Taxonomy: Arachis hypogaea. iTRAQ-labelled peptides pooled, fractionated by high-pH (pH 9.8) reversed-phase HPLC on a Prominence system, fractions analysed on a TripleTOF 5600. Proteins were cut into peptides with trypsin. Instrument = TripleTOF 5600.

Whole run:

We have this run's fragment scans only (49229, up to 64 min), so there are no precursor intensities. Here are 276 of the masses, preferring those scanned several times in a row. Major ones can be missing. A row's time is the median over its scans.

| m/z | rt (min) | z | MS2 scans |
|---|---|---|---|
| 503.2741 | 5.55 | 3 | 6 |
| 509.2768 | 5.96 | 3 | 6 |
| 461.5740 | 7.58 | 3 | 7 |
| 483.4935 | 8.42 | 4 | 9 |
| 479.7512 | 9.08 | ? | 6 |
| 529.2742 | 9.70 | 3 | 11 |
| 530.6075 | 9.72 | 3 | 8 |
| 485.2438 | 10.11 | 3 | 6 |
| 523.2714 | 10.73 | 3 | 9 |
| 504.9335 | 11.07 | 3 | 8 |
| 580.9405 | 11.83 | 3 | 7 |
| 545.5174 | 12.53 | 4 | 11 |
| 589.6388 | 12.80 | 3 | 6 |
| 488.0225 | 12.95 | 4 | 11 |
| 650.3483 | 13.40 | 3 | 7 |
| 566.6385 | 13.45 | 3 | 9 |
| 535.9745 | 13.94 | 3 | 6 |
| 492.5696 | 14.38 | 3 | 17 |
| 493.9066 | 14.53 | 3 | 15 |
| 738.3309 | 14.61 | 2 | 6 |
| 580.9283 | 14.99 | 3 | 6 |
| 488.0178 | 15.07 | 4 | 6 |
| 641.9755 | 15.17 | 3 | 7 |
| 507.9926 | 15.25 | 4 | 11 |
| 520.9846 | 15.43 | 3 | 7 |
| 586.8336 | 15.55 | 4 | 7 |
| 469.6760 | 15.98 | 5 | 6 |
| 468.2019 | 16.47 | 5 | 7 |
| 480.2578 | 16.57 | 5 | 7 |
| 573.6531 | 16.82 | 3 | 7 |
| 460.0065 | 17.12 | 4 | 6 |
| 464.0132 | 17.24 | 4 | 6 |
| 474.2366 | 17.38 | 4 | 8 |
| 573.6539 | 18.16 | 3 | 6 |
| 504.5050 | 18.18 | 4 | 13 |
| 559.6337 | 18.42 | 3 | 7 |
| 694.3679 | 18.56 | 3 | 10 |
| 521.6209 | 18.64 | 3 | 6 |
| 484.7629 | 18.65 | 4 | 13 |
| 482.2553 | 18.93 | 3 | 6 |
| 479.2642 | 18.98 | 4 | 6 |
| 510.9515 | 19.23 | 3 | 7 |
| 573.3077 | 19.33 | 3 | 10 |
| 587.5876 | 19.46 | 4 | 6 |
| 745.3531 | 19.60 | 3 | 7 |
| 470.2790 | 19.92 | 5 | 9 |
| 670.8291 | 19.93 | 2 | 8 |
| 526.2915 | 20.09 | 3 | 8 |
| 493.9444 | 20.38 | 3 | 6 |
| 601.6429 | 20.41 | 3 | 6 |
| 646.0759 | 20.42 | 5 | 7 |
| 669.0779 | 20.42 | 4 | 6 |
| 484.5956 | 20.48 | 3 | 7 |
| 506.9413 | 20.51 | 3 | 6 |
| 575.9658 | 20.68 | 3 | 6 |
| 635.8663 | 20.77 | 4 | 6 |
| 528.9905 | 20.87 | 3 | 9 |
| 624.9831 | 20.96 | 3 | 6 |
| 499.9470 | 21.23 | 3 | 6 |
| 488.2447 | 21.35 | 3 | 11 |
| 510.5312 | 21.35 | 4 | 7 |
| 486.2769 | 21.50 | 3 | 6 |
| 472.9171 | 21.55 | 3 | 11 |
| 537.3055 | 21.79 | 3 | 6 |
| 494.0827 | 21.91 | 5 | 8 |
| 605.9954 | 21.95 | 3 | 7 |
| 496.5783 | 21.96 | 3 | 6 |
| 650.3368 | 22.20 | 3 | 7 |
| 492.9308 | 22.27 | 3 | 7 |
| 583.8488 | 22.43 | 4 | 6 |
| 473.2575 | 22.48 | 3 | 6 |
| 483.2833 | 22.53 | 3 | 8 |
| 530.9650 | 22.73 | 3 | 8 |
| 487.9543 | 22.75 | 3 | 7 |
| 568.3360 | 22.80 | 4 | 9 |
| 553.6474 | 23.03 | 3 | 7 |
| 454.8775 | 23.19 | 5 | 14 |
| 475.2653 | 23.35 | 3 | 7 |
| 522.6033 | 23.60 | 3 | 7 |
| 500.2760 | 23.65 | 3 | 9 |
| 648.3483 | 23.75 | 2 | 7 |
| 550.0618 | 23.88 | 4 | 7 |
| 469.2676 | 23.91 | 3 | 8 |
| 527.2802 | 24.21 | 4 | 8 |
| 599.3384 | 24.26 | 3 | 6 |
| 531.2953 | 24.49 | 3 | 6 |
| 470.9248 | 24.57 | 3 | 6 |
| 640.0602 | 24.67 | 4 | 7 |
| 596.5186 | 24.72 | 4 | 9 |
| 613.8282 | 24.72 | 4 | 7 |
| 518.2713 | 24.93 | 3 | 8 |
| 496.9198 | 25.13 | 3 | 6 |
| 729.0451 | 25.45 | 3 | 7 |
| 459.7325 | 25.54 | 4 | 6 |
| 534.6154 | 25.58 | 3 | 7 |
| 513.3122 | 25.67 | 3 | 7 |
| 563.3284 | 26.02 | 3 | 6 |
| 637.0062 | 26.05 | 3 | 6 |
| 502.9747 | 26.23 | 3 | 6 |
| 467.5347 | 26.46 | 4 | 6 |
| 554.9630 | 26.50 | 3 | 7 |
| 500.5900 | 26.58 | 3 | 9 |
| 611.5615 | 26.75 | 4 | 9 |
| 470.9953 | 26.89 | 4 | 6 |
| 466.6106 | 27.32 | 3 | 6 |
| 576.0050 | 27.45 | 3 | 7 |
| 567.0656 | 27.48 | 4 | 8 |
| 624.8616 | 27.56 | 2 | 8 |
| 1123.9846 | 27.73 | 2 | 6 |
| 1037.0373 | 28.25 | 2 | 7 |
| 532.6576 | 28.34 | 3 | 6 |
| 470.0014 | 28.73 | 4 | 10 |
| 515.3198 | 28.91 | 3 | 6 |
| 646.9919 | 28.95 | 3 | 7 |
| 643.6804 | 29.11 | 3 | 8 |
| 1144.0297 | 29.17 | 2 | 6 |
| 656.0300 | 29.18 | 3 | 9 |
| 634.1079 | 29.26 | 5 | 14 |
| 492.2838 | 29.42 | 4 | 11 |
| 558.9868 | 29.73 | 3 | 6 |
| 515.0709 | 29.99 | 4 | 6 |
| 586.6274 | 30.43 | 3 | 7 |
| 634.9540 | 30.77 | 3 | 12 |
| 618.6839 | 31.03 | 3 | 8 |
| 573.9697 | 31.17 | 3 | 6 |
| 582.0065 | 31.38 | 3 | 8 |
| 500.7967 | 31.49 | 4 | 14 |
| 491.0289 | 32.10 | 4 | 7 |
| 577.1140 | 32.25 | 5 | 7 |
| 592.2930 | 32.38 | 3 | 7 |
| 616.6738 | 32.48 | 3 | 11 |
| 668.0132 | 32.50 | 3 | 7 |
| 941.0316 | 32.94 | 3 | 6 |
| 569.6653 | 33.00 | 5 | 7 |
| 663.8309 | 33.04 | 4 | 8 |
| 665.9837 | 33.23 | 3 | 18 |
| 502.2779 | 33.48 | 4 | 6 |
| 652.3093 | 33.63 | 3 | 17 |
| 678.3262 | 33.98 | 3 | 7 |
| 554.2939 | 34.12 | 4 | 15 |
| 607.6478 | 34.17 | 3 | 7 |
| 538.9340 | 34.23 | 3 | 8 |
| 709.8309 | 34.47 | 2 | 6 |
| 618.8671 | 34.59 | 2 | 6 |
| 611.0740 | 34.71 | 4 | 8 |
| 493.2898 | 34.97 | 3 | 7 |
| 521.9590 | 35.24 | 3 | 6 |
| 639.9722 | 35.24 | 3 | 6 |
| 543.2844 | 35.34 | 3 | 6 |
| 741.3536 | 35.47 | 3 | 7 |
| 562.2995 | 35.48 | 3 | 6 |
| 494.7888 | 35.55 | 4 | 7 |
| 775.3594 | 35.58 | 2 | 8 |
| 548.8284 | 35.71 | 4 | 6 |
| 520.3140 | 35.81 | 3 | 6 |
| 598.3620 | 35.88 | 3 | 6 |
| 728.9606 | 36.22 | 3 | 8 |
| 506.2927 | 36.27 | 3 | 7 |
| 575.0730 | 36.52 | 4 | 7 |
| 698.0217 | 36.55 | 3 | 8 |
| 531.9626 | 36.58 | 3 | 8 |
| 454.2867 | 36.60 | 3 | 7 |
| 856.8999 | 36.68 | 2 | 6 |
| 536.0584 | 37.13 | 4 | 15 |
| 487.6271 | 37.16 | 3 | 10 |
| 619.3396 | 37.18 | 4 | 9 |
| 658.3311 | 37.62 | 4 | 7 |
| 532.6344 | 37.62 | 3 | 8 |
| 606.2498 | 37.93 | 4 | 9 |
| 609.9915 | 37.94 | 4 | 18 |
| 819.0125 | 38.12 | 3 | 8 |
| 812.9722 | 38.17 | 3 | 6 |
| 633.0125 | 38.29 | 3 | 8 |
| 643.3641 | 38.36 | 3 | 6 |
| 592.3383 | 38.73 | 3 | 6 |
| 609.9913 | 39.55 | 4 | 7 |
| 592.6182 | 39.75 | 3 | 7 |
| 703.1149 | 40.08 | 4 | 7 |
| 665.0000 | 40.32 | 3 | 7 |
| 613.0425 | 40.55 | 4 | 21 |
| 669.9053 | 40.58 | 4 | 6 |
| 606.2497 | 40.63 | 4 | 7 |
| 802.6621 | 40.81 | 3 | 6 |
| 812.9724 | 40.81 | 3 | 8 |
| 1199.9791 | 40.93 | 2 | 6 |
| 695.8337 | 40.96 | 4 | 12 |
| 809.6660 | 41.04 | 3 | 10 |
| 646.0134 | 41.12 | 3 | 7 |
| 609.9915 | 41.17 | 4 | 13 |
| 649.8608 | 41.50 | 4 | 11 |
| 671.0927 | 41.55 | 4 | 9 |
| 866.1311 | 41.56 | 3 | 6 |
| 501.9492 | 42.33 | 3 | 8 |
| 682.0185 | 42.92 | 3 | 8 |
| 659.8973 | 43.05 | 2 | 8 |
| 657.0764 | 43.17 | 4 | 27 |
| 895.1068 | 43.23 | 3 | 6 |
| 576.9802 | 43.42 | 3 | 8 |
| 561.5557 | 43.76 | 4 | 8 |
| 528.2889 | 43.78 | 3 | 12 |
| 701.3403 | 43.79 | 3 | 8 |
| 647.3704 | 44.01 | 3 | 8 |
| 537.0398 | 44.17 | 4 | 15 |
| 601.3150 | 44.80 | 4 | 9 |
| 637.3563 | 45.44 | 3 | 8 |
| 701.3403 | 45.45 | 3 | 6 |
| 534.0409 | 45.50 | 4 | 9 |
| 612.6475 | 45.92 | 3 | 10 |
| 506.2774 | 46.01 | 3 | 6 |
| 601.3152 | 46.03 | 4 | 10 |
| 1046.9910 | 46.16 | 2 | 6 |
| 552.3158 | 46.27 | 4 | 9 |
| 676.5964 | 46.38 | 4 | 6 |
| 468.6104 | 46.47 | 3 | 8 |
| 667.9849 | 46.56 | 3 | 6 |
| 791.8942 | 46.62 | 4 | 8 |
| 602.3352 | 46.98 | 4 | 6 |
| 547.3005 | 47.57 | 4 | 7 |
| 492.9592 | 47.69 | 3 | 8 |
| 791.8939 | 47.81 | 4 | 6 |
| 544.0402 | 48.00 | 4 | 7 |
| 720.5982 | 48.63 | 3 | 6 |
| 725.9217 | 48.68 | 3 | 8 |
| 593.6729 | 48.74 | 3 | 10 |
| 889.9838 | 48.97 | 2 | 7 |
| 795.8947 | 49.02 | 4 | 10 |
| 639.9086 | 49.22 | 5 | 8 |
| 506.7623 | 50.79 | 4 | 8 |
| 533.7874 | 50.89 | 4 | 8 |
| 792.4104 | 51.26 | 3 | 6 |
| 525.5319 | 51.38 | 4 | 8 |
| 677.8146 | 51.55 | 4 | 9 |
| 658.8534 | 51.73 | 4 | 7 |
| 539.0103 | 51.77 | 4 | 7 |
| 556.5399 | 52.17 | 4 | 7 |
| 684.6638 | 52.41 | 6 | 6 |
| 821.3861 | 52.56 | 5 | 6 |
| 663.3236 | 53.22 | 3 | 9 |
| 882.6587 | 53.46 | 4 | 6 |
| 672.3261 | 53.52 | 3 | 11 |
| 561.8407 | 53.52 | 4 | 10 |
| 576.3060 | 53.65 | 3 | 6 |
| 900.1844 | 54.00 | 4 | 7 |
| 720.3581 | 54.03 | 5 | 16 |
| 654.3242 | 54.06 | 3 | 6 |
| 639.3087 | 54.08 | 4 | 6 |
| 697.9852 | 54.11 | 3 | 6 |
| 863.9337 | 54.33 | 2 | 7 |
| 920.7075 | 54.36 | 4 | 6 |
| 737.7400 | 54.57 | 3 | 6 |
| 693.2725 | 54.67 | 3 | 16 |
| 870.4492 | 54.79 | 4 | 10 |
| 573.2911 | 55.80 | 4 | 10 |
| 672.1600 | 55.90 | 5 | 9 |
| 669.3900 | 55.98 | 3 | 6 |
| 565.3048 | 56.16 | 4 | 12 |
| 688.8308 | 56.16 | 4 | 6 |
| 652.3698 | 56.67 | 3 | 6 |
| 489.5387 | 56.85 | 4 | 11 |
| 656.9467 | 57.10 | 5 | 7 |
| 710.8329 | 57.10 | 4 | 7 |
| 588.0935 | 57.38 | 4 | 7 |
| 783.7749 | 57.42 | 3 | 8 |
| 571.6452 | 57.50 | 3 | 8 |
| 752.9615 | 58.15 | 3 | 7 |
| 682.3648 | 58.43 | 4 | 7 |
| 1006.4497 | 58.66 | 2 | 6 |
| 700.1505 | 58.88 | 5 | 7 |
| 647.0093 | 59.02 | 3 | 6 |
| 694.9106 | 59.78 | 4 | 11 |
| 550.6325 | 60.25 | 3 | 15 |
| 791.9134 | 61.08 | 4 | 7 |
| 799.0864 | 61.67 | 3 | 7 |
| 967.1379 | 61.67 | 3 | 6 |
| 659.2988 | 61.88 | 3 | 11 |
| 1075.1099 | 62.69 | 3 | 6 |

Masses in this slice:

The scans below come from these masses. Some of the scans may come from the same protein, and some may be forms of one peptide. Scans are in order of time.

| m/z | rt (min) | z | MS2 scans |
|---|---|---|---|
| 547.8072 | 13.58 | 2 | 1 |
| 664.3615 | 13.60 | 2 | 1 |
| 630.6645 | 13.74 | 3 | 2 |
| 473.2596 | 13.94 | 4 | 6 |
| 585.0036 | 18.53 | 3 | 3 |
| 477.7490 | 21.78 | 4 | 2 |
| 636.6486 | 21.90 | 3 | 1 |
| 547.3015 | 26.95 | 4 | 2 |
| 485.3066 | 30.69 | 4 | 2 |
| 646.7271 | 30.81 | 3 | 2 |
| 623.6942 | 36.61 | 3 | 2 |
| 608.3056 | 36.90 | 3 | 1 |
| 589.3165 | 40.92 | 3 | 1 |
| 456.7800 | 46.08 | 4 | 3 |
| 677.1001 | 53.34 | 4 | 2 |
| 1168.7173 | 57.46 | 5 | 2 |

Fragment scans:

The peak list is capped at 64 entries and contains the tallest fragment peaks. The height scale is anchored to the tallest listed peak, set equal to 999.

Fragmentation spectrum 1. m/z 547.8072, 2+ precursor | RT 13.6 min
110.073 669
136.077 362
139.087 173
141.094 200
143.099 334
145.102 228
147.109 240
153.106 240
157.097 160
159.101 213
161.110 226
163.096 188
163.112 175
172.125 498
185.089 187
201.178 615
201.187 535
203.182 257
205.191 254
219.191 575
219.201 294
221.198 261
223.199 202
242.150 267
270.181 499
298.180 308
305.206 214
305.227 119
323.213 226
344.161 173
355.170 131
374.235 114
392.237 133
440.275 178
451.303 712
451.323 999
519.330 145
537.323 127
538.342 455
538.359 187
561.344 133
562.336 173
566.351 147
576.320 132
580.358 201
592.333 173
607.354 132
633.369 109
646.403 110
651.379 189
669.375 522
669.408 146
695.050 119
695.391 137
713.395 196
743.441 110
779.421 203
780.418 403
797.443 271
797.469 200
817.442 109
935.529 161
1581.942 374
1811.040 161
Explained peaks: 451.323 = y1 +K[+304.2054] | 538.342 = y2 +S | 669.375 = y3 +M | 797.443 = y4 +Q | 185.089 = b2 +[+42.0106]-AA | 298.180 = b3 +I | 651.379 = y3-H2O | 779.421 = y4-H2O | 780.418 = y4-NH3 | 157.097 = a2 | 270.181 = a3 | 305.206 = whole tag
Candidate sequences:
* [+42.0106]-AAIQMSK[+304.2054]	very high
From: 40S ribosomal protein S3 (Ahy_A01g001693, A0A0A6ZDX8)

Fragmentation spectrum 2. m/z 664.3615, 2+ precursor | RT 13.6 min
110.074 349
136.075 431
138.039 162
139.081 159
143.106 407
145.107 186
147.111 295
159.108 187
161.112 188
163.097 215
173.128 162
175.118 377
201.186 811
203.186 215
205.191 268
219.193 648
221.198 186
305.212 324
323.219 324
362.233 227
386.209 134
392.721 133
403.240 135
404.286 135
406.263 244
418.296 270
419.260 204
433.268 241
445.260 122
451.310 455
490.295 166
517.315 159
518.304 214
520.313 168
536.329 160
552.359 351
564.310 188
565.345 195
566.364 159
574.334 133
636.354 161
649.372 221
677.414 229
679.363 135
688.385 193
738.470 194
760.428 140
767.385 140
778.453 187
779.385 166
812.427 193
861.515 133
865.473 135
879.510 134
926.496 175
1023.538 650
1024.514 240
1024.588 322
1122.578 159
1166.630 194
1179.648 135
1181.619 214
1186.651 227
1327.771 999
Explained peaks: 175.118 = y1 +R | 403.240 = y3 +VE | 679.363 = y5 +YL | 778.453 = y6 +V | 865.473 = y7 +S | 362.233 = b1 +[+304.2054]-G | 649.372 = b4 +TSV | 812.427 = b5 +Y | 1024.588 = b7 +LV | 386.209 = y3-NH3 | 760.428 = y6-H2O | 445.260 = b2-H2O | 136.075 = imm(Y) | 305.212 = whole tag
Candidate sequences:
* [+304.2054]-GTSVYLVER	very high
From: Uncharacterized protein (Ahy_A01g003836, A0A445EU15)

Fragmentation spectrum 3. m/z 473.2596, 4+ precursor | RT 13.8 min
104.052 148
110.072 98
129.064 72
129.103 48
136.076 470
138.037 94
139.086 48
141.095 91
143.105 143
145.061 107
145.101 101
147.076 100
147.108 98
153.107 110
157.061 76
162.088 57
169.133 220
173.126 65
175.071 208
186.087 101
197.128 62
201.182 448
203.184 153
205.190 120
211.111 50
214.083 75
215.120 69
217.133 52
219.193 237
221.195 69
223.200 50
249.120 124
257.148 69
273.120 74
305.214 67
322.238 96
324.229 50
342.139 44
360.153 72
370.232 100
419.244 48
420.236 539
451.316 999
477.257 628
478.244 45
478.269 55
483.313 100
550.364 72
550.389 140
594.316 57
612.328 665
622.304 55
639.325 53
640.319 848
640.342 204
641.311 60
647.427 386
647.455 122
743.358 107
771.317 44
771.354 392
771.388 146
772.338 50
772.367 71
Explained peaks: 451.316 = y1 +K[+304.2054] | 550.389 = y2 +V | 647.427 = y3 +P | 324.229 = y3++ | 420.236 = b1 +[+304.2054]-D | 477.257 = b2 +G | 640.319 = b3 +Y | 771.354 = b4 +M | 622.304 = b3-H2O | 612.328 = a3 | 743.358 = a4 | 145.061 = SG internal | 147.076 = SS-CO internal | 157.061 = SS-H2O internal | 169.133 = PV-CO internal | 175.071 = SS internal | 186.087 = GQ internal | 197.128 = PV internal | 273.120 = SGQ internal | 360.153 = SSGQ internal | 104.052 = imm(M) | 136.076 = imm(Y) | 305.214 = whole tag | 478.269 = b2 M+1 | 641.311 = b3 M+1 | 772.367 = b4 M+1
Candidate sequences:
* [+304.2054]-DGYMISSGQPVK[+304.2054]	very high
From: 40S ribosomal protein S3 (Ahy_A01g001693, A0A0A6ZDX8)

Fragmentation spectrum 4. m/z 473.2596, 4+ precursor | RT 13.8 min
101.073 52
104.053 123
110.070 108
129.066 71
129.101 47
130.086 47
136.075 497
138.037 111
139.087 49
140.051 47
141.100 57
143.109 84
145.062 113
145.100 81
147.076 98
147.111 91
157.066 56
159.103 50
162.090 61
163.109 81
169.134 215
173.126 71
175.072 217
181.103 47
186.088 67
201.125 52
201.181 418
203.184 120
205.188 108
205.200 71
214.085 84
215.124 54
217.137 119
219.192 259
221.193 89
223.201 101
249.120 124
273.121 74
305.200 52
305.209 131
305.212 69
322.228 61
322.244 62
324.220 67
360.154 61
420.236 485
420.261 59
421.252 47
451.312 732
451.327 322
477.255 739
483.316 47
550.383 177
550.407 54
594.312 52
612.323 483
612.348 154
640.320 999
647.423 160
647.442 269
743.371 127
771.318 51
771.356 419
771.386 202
Same precursor as scan 3 and at about the same time. Shared peaks include scan 3's b1, b2, b3, b4, y1, y2, y3 and y3++.
Explained peaks: 451.312 = y1 +K[+304.2054] | 550.383 = y2 +V | 647.442 = y3 +P | 324.220 = y3++ | 420.236 = b1 +[+304.2054]-D | 477.255 = b2 +G | 640.320 = b3 +Y | 771.356 = b4 +M | 612.323 = a3 | 743.371 = a4 | 145.062 = SG internal | 147.076 = SS-CO internal | 173.126 = IS-CO internal | 175.072 = SS internal | 186.088 = GQ internal | 201.125 = IS internal | 273.121 = SGQ internal | 101.073 = imm(Q) | 104.053 = imm(M) | 136.075 = imm(Y) | 305.209 = whole tag
Candidate sequences:
* [+304.2054]-DGYMISSGQPVK[+304.2054]	very high
From: 40S ribosomal protein S3 (Ahy_A01g001693, A0A0A6ZDX8)

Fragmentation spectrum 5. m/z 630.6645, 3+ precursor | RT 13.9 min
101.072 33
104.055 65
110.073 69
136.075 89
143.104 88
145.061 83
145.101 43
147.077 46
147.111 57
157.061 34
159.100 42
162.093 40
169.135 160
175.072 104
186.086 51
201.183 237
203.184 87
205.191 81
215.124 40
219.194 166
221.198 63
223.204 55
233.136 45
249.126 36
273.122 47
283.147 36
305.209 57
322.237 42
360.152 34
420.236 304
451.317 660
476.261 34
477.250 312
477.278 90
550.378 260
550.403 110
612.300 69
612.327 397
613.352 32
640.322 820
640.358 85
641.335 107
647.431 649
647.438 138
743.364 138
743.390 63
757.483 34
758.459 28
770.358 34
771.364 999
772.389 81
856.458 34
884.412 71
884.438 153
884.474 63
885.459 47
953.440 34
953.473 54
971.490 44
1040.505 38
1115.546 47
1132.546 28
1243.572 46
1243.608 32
The same neutral mass as scan 3, in a different charge state and at about the same time. The peaks in common include that scan's b1, b2, b3, b4, y1, y2 and y3.
Explained peaks: 451.317 = y1 +K[+304.2054] | 550.378 = y2 +V | 647.438 = y3 +P | 420.236 = b1 +[+304.2054]-D | 477.250 = b2 +G | 640.322 = b3 +Y | 771.364 = b4 +M | 884.438 = b5 +I | 971.490 = b6 +S | 1115.546 = b8 +SG | 1243.608 = b9 +Q | 757.483 = y4-H2O | 758.459 = y4-NH3 | 953.473 = b6-H2O | 1040.505 = b7-H2O | 612.327 = a3 | 743.364 = a4 | 856.458 = a5 | 145.061 = SG internal | 147.077 = SS-CO internal | 157.061 = SS-H2O internal | 175.072 = SS internal | 186.086 = GQ internal | 273.122 = SGQ internal | 360.152 = SSGQ internal | 101.072 = imm(Q) | 104.055 = imm(M) | 136.075 = imm(Y) | 305.209 = whole tag | 641.335 = b3 M+1
Candidate sequences:
* [+304.2054]-DGYMISSGQPVK[+304.2054]	very high
From: 40S ribosomal protein S3 (Ahy_A01g001693, A0A0A6ZDX8)

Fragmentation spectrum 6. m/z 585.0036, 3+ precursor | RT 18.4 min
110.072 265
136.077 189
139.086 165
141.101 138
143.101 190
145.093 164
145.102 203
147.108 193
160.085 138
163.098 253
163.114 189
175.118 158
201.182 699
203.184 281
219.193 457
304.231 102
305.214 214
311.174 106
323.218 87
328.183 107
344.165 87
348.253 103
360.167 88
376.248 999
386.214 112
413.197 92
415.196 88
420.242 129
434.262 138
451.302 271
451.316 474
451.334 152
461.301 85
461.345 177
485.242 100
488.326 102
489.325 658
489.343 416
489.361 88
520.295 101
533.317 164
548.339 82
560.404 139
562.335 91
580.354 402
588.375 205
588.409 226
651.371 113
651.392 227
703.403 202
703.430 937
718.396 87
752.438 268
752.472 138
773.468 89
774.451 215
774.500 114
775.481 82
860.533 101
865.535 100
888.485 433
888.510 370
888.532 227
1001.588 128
Explained peaks: 451.316 = y1 +K[+304.2054] | 580.354 = y2 +E | 651.392 = y3 +A | 752.438 = y4 +T | 865.535 = y5 +L | 376.248 = b1 +[+304.2054]-A | 489.343 = b2 +L | 588.409 = b3 +V | 703.430 = b4 +D | 774.451 = b5 +A | 888.510 = b6 +N | 1001.588 = b7 +L | 562.335 = y2-H2O | 348.253 = a1 | 461.345 = a2 | 560.404 = a3 | 328.183 = LVD internal | 305.214 = whole tag
Candidate sequences:
* [+304.2054]-ALVDANLTAEK[+304.2054]	very high
From: Heat shock 70 kDa protein (Ahy_A01g004742, A0A445EWY8)

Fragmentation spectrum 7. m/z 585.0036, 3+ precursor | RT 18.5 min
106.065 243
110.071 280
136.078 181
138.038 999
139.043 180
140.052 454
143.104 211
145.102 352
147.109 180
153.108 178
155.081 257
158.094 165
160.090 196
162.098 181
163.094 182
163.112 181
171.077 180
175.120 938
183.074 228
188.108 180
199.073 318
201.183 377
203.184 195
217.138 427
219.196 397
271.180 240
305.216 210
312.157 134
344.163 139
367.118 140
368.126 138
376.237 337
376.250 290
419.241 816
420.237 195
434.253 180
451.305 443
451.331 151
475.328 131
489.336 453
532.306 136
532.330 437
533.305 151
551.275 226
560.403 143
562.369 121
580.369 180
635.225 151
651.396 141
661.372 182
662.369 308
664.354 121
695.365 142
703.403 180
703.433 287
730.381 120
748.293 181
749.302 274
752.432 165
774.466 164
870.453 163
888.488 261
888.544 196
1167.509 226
Same precursor as scan 6 and at about the same time. The peaks in common include scan 6's b1, b2, b4, b5, y3 and y4.
Explained peaks: 451.331 = y1 +K[+304.2054] | 580.369 = y2 +E | 651.396 = y3 +A | 752.432 = y4 +T | 376.250 = b1 +[+304.2054]-A | 489.336 = b2 +L | 703.433 = b4 +VD | 774.466 = b5 +A | 888.488 = b6 +N | 562.369 = y2-H2O | 560.403 = a3 | 305.216 = whole tag
Candidate sequences:
* [+304.2054]-ALVDANLTAEK[+304.2054]	high
From: Heat shock 70 kDa protein (Ahy_A01g004742, A0A445EWY8)

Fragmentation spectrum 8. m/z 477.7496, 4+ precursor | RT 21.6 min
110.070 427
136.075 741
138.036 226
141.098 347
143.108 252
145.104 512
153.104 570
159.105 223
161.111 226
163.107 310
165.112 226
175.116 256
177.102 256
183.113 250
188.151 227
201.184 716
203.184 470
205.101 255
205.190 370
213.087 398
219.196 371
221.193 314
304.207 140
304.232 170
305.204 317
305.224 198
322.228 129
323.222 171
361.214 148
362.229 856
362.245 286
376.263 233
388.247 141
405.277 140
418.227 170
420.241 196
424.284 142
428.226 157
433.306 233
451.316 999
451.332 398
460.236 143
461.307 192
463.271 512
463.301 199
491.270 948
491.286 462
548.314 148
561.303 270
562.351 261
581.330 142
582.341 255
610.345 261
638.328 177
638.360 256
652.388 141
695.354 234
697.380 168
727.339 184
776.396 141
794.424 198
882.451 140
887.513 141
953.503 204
Explained peaks: 451.316 = y1 +K[+304.2054] | 582.341 = y2 +M | 697.380 = y3 +D | 794.424 = y4 +P | 362.229 = b1 +[+304.2054]-G | 491.270 = b2 +E | 638.328 = b3 +F | 695.354 = b4 +G | 433.306 = y1-H2O | 776.396 = y4-H2O | 463.271 = a2 | 610.345 = a3 | 305.204 = whole tag
Candidate sequences:
* [+304.2054]-GEFGTGFNPDMK[+304.2054]	very high
From: soluble epoxide hydrolase (Ahy_B08g089701, A0A444XYN2)

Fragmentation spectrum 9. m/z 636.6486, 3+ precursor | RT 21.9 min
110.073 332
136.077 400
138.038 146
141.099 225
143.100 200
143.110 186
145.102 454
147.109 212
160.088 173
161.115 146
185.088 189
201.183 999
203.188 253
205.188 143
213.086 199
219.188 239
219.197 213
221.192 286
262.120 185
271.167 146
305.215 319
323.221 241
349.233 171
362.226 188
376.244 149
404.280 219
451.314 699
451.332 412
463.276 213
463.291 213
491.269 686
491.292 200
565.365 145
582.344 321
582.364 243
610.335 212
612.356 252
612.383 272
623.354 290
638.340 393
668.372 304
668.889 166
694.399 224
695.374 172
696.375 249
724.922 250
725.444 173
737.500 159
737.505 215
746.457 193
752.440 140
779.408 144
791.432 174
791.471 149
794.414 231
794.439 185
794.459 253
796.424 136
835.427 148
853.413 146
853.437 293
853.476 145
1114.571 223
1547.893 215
Same neutral mass as scan 8, in a different charge state and at about the same time. Shared peaks include that scan's b1, b2, b3, y1 and y4.
Explained peaks: 451.314 = y1 +K[+304.2054] | 582.364 = y2 +M | 794.439 = y4 +PD | 362.226 = b1 +[+304.2054]-G | 491.269 = b2 +E | 638.340 = b3 +F | 695.374 = b4 +G | 796.424 = b5 +T | 853.437 = b6 +G | 1114.571 = b8 +FN | 835.427 = b6-H2O | 463.276 = a2 | 610.335 = a3 | 305.215 = whole tag
Candidate sequences:
* [+304.2054]-GEFGTGFNPDMK[+304.2054]	very high
From: soluble epoxide hydrolase (Ahy_B08g089701, A0A444XYN2)

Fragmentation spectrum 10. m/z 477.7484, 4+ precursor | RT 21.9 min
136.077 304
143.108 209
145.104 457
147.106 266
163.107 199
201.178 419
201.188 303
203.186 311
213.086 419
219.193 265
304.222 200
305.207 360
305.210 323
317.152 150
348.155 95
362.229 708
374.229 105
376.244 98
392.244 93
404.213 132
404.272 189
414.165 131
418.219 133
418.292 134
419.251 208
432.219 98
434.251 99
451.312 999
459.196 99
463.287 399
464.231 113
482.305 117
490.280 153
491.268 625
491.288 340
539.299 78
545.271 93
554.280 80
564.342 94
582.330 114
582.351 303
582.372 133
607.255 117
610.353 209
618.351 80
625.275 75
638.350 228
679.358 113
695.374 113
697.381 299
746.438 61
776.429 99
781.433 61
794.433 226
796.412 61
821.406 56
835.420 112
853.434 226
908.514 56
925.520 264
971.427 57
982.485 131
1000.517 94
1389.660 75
The same precursor as scan 8 and at about the same time. The peaks in common include that scan's b1, b2, y1, y2, y3 and y4.
Explained peaks: 451.312 = y1 +K[+304.2054] | 582.351 = y2 +M | 697.381 = y3 +D | 794.433 = y4 +P | 908.514 = y5 +N | 362.229 = b1 +[+304.2054]-G | 491.268 = b2 +E | 638.350 = b3 +F | 695.374 = b4 +G | 796.412 = b5 +T | 853.434 = b6 +G | 1000.517 = b7 +F | 564.342 = y2-H2O | 679.358 = y3-H2O | 776.429 = y4-H2O | 835.420 = b6-H2O | 982.485 = b7-H2O | 463.287 = a2 | 610.353 = a3 | 305.210 = whole tag
Candidate sequences:
* [+304.2054]-GEFGTGFNPDMK[+304.2054]	very high
From: soluble epoxide hydrolase (Ahy_B08g089701, A0A444XYN2)

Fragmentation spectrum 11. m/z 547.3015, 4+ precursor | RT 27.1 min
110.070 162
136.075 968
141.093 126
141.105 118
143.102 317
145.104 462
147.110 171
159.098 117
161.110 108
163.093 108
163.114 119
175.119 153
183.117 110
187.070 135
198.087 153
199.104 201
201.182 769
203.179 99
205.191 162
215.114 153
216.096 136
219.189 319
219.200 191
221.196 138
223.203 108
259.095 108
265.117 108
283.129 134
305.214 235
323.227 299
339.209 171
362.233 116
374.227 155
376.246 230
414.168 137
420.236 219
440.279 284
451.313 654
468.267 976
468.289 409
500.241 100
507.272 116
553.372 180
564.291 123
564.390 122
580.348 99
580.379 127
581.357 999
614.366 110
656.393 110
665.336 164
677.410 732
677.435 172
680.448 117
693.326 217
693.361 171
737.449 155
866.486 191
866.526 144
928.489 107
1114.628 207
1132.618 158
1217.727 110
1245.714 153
Explained peaks: 451.313 = y1 +K[+304.2054] | 580.348 = y2 +E | 677.410 = y3 +P | 339.209 = y3++ | 468.267 = b1 +[+304.2054]-Y | 581.357 = b2 +L | 737.449 = b4 +VG | 866.486 = b5 +E | 440.279 = a1 | 553.372 = a2 | 136.075 = imm(Y) | 305.214 = whole tag
Candidate sequences:
* [+304.2054]-YLVGEVDTNTLPEK[+304.2054]	very high
From: Cytochrome b5 heme-binding domain-containing protein (Ahy_A02g009698, A0A445EHT4)

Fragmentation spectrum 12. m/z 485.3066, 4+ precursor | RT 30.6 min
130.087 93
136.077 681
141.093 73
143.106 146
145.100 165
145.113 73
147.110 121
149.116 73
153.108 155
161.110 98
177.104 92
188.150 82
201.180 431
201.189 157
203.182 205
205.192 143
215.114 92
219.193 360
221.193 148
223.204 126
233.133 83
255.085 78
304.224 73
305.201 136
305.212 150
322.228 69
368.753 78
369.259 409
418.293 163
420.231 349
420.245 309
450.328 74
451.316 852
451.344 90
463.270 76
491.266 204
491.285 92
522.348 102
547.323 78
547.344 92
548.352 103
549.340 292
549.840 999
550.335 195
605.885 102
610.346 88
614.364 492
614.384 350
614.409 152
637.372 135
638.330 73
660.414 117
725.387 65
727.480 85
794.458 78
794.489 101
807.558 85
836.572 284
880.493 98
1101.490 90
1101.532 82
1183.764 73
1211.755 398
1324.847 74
Explained peaks: 451.316 = y1 +K[+304.2054] | 614.384 = y2 +Y | 369.259 = b1++ +[+304.2054]-K[+304.2054] | 836.572 = b2 +V | 549.840 = b4++ +FD | 1211.755 = b5 +L | 1324.847 = b6 +L | 1183.764 = a5 | 136.077 = imm(Y) | 305.212 = whole tag | 550.335 = b4++ M+1
Candidate sequences:
* [+304.2054]-K[+304.2054]VFDLLYK[+304.2054]	very high
From: Calnexin homolog (Ahy_A03g012339, A0A445DT61)

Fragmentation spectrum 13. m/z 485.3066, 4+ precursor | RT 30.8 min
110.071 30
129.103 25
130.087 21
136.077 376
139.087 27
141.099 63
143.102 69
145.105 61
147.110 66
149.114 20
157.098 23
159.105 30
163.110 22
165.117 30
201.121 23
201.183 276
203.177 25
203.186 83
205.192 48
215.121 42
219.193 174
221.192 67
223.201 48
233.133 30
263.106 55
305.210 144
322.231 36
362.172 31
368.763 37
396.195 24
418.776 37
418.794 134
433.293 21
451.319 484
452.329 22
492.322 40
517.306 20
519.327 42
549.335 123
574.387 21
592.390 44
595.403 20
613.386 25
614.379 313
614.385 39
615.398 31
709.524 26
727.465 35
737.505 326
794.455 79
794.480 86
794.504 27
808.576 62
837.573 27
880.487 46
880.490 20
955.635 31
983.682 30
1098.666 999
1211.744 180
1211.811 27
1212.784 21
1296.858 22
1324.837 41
The same precursor as scan 12 and at about the same time. Shared peaks include that scan's b5, b6, y1 and y2.
Explained peaks: 451.319 = y1 +K[+304.2054] | 614.379 = y2 +Y | 727.465 = y3 +L | 737.505 = b1 +[+304.2054]-K[+304.2054] | 418.794 = b2++ +V | 492.322 = b3++ +F | 1098.666 = b4 +D | 1211.744 = b5 +L | 1324.837 = b6 +L | 709.524 = a1 | 808.576 = a2 | 955.635 = a3 | 1296.858 = a6 | 263.106 = FD internal | 362.172 = VFD internal | 136.077 = imm(Y) | 305.210 = whole tag | 452.329 = y1 M+1
Candidate sequences:
* [+304.2054]-K[+304.2054]VFDLLYK[+304.2054]	very high
From: Calnexin homolog (Ahy_A03g012339, A0A445DT61)

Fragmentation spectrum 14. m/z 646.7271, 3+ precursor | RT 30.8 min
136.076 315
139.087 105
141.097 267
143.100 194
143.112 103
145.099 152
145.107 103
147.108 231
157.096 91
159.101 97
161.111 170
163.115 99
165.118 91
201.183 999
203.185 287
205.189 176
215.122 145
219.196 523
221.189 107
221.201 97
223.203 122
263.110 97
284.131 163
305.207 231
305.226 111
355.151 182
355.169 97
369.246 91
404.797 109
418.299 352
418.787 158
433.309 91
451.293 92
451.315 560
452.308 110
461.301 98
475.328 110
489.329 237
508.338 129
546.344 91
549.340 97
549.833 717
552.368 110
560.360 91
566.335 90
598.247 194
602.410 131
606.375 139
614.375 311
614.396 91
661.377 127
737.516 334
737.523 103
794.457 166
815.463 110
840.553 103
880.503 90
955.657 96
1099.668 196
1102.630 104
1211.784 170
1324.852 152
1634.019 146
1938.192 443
The same neutral mass as scan 12, in a different charge state and at about the same time. Recurring here: that scan's b4++, b6, y1 and y2.
Explained peaks: 451.315 = y1 +K[+304.2054] | 614.375 = y2 +Y | 840.553 = y4 +LL | 1102.630 = y6 +FD | 737.516 = b1 +[+304.2054]-K[+304.2054] | 369.246 = b1++ | 418.787 = b2++ +V | 549.833 = b4++ +FD | 1211.784 = b5 +L | 606.375 = b5++ | 1324.852 = b6 +L | 433.309 = y1-H2O | 955.657 = a3 | 1938.192 = prec | 136.076 = imm(Y) | 305.207 = whole tag
Candidate sequences:
* [+304.2054]-K[+304.2054]VFDLLYK[+304.2054]	very high
From: Calnexin homolog (Ahy_A03g012339, A0A445DT61)

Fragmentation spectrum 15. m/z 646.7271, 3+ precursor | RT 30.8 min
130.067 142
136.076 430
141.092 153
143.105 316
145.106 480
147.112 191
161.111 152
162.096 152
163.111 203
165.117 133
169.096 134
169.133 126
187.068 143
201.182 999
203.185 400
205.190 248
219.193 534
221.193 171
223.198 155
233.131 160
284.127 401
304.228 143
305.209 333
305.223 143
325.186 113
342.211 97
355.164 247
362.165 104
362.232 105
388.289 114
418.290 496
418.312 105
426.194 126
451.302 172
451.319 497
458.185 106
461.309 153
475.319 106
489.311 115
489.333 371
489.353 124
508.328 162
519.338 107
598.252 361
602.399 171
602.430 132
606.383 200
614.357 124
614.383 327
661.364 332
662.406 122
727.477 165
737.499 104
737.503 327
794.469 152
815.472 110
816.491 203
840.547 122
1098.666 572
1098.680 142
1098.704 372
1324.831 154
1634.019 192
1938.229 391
Same precursor as scan 14 and at about the same time. The peaks in common include scan 14's b1, b5++, b6, y1, y2 and y4.
Explained peaks: 451.319 = y1 +K[+304.2054] | 614.383 = y2 +Y | 727.477 = y3 +L | 840.547 = y4 +L | 737.503 = b1 +[+304.2054]-K[+304.2054] | 1098.680 = b4 +VFD | 606.383 = b5++ +L | 1324.831 = b6 +L | 1938.229 = prec | 136.076 = imm(Y) | 305.209 = whole tag
Candidate sequences:
* [+304.2054]-K[+304.2054]VFDLLYK[+304.2054]	very high
From: Calnexin homolog (Ahy_A03g012339, A0A445DT61)

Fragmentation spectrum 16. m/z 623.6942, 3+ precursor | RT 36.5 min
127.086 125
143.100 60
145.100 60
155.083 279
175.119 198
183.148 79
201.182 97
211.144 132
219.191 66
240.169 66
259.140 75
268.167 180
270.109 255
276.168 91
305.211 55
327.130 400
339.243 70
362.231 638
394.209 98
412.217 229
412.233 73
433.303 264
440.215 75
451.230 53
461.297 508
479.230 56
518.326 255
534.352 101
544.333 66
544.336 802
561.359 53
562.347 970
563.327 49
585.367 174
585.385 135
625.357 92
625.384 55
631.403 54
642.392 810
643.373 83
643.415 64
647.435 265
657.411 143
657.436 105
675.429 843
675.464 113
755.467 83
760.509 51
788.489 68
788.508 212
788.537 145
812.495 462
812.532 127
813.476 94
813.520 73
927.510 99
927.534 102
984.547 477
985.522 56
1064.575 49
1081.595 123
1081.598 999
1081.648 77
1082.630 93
Explained peaks: 175.119 = y1 +R | 276.168 = y2 +T | 585.367 = y5 +PLV | 642.392 = y6 +G | 755.467 = y7 +I | 812.495 = y8 +G | 927.534 = y9 +D | 984.547 = y10 +G | 1081.598 = y11 +P | 362.231 = b1 +[+304.2054]-G | 461.297 = b2 +V | 562.347 = b3 +T | 675.429 = b4 +L | 788.508 = b5 +I | 259.140 = y2-NH3 | 625.357 = y6-NH3 | 1064.575 = y11-NH3 | 544.336 = b3-H2O | 657.436 = b4-H2O | 433.303 = a2 | 534.352 = a3 | 647.435 = a4 | 760.509 = a5 | 127.086 = PG-CO internal | 155.083 = PG internal | 183.148 = IP-CO internal | 211.144 = IP internal | 268.167 = IPG internal | 270.109 = PGD internal | 327.130 = PGDG internal | 440.215 = PGDGI internal | 305.211 = whole tag
Candidate sequences:
* [+304.2054]-GVTLIPGDGIGPLVTR	very high
From: Isopropylmalate dehydrogenase-like domain-containing protein (Ahy_B07g088947, A0A444YFZ8)

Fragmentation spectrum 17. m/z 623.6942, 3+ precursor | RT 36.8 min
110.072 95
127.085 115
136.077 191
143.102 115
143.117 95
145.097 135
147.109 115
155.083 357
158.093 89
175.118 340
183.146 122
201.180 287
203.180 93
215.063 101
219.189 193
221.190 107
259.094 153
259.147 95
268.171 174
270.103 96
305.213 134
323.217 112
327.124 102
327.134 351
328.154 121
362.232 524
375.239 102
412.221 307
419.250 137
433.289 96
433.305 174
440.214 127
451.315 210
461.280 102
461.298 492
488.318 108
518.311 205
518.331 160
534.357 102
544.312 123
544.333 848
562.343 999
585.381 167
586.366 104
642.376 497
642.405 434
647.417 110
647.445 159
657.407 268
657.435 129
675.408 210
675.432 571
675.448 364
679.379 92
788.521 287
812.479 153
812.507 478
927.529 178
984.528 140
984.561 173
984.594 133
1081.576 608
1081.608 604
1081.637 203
The same precursor as scan 16 and at about the same time. Shared peaks include scan 16's b5, y1, y5, y6, y8, y9, y10 and y11.
Explained peaks: 175.118 = y1 +R | 375.239 = y3 +VT | 488.318 = y4 +L | 585.381 = y5 +P | 642.405 = y6 +G | 812.507 = y8 +GI | 927.529 = y9 +D | 984.561 = y10 +G | 1081.608 = y11 +P | 362.232 = b1 +[+304.2054]-G | 461.298 = b2 +V | 562.343 = b3 +T | 675.432 = b4 +L | 788.521 = b5 +I | 158.093 = y1-NH3 | 259.147 = y2-NH3 | 544.333 = b3-H2O | 657.435 = b4-H2O | 433.305 = a2 | 534.357 = a3 | 647.445 = a4 | 127.085 = PG-CO internal | 155.083 = PG internal | 268.171 = IPG internal | 327.134 = PGDG internal | 440.214 = PGDGI internal | 305.213 = whole tag
Candidate sequences:
* [+304.2054]-GVTLIPGDGIGPLVTR	very high
From: Isopropylmalate dehydrogenase-like domain-containing protein (Ahy_B07g088947, A0A444YFZ8)

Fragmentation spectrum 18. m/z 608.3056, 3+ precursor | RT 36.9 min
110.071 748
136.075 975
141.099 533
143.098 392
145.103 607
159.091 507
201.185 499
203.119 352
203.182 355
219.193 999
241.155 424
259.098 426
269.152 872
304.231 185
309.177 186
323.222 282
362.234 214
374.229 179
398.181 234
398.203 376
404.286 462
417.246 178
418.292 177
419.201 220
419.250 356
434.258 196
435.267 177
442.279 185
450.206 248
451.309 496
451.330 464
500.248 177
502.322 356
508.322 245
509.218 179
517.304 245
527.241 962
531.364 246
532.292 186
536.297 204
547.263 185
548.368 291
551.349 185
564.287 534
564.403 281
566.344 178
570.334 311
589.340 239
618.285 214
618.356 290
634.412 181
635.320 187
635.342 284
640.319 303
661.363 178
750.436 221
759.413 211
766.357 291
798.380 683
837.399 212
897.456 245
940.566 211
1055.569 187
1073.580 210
Explained peaks: no assignments
Candidate sequences: not identified

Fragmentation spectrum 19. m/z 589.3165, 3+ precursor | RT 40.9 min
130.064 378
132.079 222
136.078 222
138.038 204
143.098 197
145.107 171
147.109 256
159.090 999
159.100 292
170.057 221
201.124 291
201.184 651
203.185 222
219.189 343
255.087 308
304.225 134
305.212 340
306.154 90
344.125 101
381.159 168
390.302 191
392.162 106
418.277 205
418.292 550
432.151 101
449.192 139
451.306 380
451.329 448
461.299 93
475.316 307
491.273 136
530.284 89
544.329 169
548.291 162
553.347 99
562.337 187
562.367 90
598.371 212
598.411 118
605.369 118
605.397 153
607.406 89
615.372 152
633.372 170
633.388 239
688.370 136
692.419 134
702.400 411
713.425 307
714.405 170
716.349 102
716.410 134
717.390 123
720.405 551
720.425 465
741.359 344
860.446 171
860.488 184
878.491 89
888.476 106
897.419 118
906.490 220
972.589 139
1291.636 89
Explained peaks: 451.329 = y1 +K[+304.2054] | 598.371 = y2 +F | 713.425 = y3 +D | 860.488 = y4 +F | 1291.636 = y8 | 418.292 = b1 +[+304.2054]-L | 475.316 = b2 +G | 562.337 = b3 +S | 633.388 = b4 +A | 720.425 = b5 +S | 906.490 = b6 +W | 544.329 = b3-H2O | 615.372 = b4-H2O | 702.400 = b5-H2O | 888.476 = b6-H2O | 390.302 = a1 | 605.397 = a4 | 692.419 = a5 | 878.491 = a6 | 159.090 = imm(W) | 305.212 = whole tag
Candidate sequences:
* [+304.2054]-LGSASWFDFK[+304.2054]	very high
From: Pectate lyase superfamily protein domain-containing protein (Ahy_B06g080196, A0A444YHA7)

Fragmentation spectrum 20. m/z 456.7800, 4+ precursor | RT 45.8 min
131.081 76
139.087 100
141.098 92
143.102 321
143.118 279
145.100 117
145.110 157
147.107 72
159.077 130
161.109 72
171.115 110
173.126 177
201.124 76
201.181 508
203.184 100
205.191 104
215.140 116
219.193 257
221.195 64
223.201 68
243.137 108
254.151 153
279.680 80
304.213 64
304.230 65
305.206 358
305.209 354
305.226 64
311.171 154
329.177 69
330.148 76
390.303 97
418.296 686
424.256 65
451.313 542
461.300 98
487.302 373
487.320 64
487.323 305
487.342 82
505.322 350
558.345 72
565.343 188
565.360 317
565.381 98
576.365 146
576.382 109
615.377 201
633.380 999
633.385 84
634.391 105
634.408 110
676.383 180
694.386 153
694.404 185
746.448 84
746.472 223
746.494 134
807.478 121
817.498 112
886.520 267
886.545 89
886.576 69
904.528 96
Explained peaks: 451.313 = y1 +K[+304.2054] | 565.360 = y2 +N | 694.404 = y3 +E | 807.478 = y4 +L | 418.296 = b1 +[+304.2054]-L | 505.322 = b2 +S | 576.365 = b3 +A | 633.385 = b4 +G | 746.472 = b5 +I | 817.498 = b6 +A | 904.528 = b7 +S | 676.383 = y3-H2O | 487.320 = b2-H2O | 558.345 = b3-H2O | 615.377 = b4-H2O | 886.520 = b7-H2O | 390.303 = a1 | 329.177 = SAGI internal | 305.209 = whole tag
Candidate sequences:
* [+304.2054]-LSAGIASILENK[+304.2054]	very high
From: Macrophage migration inhibitory factor (Ahy_B02g061365, A0A445AL00)

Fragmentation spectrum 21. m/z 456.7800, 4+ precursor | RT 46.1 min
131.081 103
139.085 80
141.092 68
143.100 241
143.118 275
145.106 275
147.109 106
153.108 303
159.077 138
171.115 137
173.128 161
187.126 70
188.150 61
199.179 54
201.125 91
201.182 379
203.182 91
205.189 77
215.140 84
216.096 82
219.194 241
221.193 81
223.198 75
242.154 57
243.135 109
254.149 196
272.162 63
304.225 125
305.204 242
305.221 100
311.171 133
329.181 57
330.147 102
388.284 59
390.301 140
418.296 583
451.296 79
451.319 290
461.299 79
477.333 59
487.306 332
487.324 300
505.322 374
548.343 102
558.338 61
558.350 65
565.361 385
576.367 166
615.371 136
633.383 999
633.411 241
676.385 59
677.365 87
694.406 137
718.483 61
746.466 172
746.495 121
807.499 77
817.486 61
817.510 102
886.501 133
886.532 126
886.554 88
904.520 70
The same precursor as scan 20 and at about the same time. Shared peaks include that scan's b3, b4, b5, b6, b7, y1, y2 and y3.
Explained peaks: 451.319 = y1 +K[+304.2054] | 565.361 = y2 +N | 694.406 = y3 +E | 807.499 = y4 +L | 418.296 = b1 +[+304.2054]-L | 505.322 = b2 +S | 576.367 = b3 +A | 633.383 = b4 +G | 746.466 = b5 +I | 817.510 = b6 +A | 904.520 = b7 +S | 548.343 = y2-NH3 | 676.385 = y3-H2O | 677.365 = y3-NH3 | 487.324 = b2-H2O | 558.350 = b3-H2O | 615.371 = b4-H2O | 886.532 = b7-H2O | 390.301 = a1 | 477.333 = a2 | 718.483 = a5 | 131.081 = SA-CO internal | 143.118 = GI-CO internal | 159.077 = SA internal | 171.115 = GI internal | 173.128 = SI-CO internal | 201.125 = SI internal | 215.140 = LE-CO internal | 216.096 = SAG internal | 242.154 = AGI internal | 243.135 = LE internal | 254.149 = IAS-H2O internal | 272.162 = IAS internal | 329.181 = SAGI internal
Candidate sequences:
* [+304.2054]-LSAGIASILENK[+304.2054]	very high
From: Macrophage migration inhibitory factor (Ahy_B02g061365, A0A445AL00)

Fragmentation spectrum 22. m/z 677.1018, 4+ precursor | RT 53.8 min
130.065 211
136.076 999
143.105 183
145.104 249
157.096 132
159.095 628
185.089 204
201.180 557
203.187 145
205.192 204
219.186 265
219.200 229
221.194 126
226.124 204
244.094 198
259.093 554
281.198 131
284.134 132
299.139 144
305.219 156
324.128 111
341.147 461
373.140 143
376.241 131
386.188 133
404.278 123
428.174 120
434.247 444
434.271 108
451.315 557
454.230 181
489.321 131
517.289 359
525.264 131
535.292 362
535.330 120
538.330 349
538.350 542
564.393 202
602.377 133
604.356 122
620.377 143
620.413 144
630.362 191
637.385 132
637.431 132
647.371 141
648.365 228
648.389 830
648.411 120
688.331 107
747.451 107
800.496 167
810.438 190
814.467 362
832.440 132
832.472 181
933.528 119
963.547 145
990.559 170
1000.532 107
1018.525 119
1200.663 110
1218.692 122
Explained peaks: 451.315 = y1 +K[+304.2054] | 538.350 = y2 +S | 637.431 = y3 +V | 800.496 = y4 +Y | 963.547 = y5 +Y | 434.247 = b1 +[+304.2054]-E | 535.292 = b2 +T | 648.389 = b3 +L | 832.472 = b5 +PS | 1018.525 = b6 +W | 1218.692 = b8 +LS | 517.289 = b2-H2O | 630.362 = b3-H2O | 814.467 = b5-H2O | 1000.532 = b6-H2O | 1200.663 = b8-H2O | 620.377 = a3 | 990.559 = a6 | 157.096 = PS-CO internal | 185.089 = PS internal | 244.094 = QD internal | 341.147 = PQD internal | 428.174 = SPQD internal | 454.230 = PQDL internal | 525.264 = PQDLA internal | 688.331 = PQDLAY internal | 136.076 = imm(Y) | 159.095 = imm(W)
Candidate sequences:
* [+304.2054]-ETLPSWLSPQDLAYYVSK[+304.2054]	very high
From: soluble epoxide hydrolase (Ahy_B08g089701, A0A444XYN2)

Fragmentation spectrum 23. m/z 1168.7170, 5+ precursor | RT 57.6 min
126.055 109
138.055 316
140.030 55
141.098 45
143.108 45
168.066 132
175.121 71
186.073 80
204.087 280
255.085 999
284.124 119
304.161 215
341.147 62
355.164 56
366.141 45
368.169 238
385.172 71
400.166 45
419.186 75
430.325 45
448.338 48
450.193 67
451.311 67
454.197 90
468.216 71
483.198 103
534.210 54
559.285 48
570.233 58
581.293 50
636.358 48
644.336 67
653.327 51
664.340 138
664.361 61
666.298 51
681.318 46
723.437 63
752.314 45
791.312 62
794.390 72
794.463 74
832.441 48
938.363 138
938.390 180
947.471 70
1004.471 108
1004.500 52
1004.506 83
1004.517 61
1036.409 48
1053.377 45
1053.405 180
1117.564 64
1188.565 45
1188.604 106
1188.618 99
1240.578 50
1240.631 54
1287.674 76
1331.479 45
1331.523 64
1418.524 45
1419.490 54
Explained peaks: no assignments
Candidate sequences: not identified

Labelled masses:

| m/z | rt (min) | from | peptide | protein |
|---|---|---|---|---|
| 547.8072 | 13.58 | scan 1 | [+42.0106]-AAIQMSK[+304.2054] | 40S ribosomal protein S3 (A0A0A6ZDX8) |
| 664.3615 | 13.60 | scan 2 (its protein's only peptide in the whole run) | [+304.2054]-GTSVYLVER | Uncharacterized protein (A0A445EU15) (rests on one peptide) |
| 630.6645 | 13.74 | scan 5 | [+304.2054]-DGYMISSGQPVK[+304.2054] | 40S ribosomal protein S3 (A0A0A6ZDX8) |
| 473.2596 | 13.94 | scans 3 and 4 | [+304.2054]-DGYMISSGQPVK[+304.2054] | 40S ribosomal protein S3 (A0A0A6ZDX8) |
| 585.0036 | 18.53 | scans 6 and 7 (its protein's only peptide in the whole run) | [+304.2054]-ALVDANLTAEK[+304.2054] | Heat shock 70 kDa protein (A0A445EWY8) (rests on one peptide) |
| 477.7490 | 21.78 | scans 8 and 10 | [+304.2054]-GEFGTGFNPDMK[+304.2054] | soluble epoxide hydrolase (A0A444XYN2) |
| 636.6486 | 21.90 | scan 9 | [+304.2054]-GEFGTGFNPDMK[+304.2054] | soluble epoxide hydrolase (A0A444XYN2) |
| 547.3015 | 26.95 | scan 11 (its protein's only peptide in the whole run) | [+304.2054]-YLVGEVDTNTLPEK[+304.2054] | Cytochrome b5 heme-binding domain-containing protein (A0A445EHT4) (rests on one peptide) |
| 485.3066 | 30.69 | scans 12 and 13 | [+304.2054]-K[+304.2054]VFDLLYK[+304.2054] | Calnexin homolog (A0A445DT61) |
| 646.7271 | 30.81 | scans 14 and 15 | [+304.2054]-K[+304.2054]VFDLLYK[+304.2054] | Calnexin homolog (A0A445DT61) |
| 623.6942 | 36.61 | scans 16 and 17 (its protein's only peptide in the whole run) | [+304.2054]-GVTLIPGDGIGPLVTR | Isopropylmalate dehydrogenase-like domain-containing protein (A0A444YFZ8) (rests on one peptide) |
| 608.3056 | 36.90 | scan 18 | unlabelled | - |
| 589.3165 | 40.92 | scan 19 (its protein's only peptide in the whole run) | [+304.2054]-LGSASWFDFK[+304.2054] | Pectate lyase superfamily protein domain-containing protein (A0A444YHA7) (rests on one peptide) |
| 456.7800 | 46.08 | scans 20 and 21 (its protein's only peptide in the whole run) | [+304.2054]-LSAGIASILENK[+304.2054] | Macrophage migration inhibitory factor (A0A445AL00) (rests on one peptide) |
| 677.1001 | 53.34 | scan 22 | [+304.2054]-ETLPSWLSPQDLAYYVSK[+304.2054] | soluble epoxide hydrolase (A0A444XYN2) |
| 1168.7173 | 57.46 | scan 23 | unlabelled | - |

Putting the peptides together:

- Scans 1, 3, 4 and 5: 2 peptides of 40S ribosomal protein S3 (Ahy_A01g001693, A0A0A6ZDX8). These scans cover residues 2-8 and 155-166 of its 244 residues.
- Scans 8, 9, 10 and 22: 2 peptides of soluble epoxide hydrolase (Ahy_B08g089701, A0A444XYN2). These scans cover residues 190-219 of its 318 residues.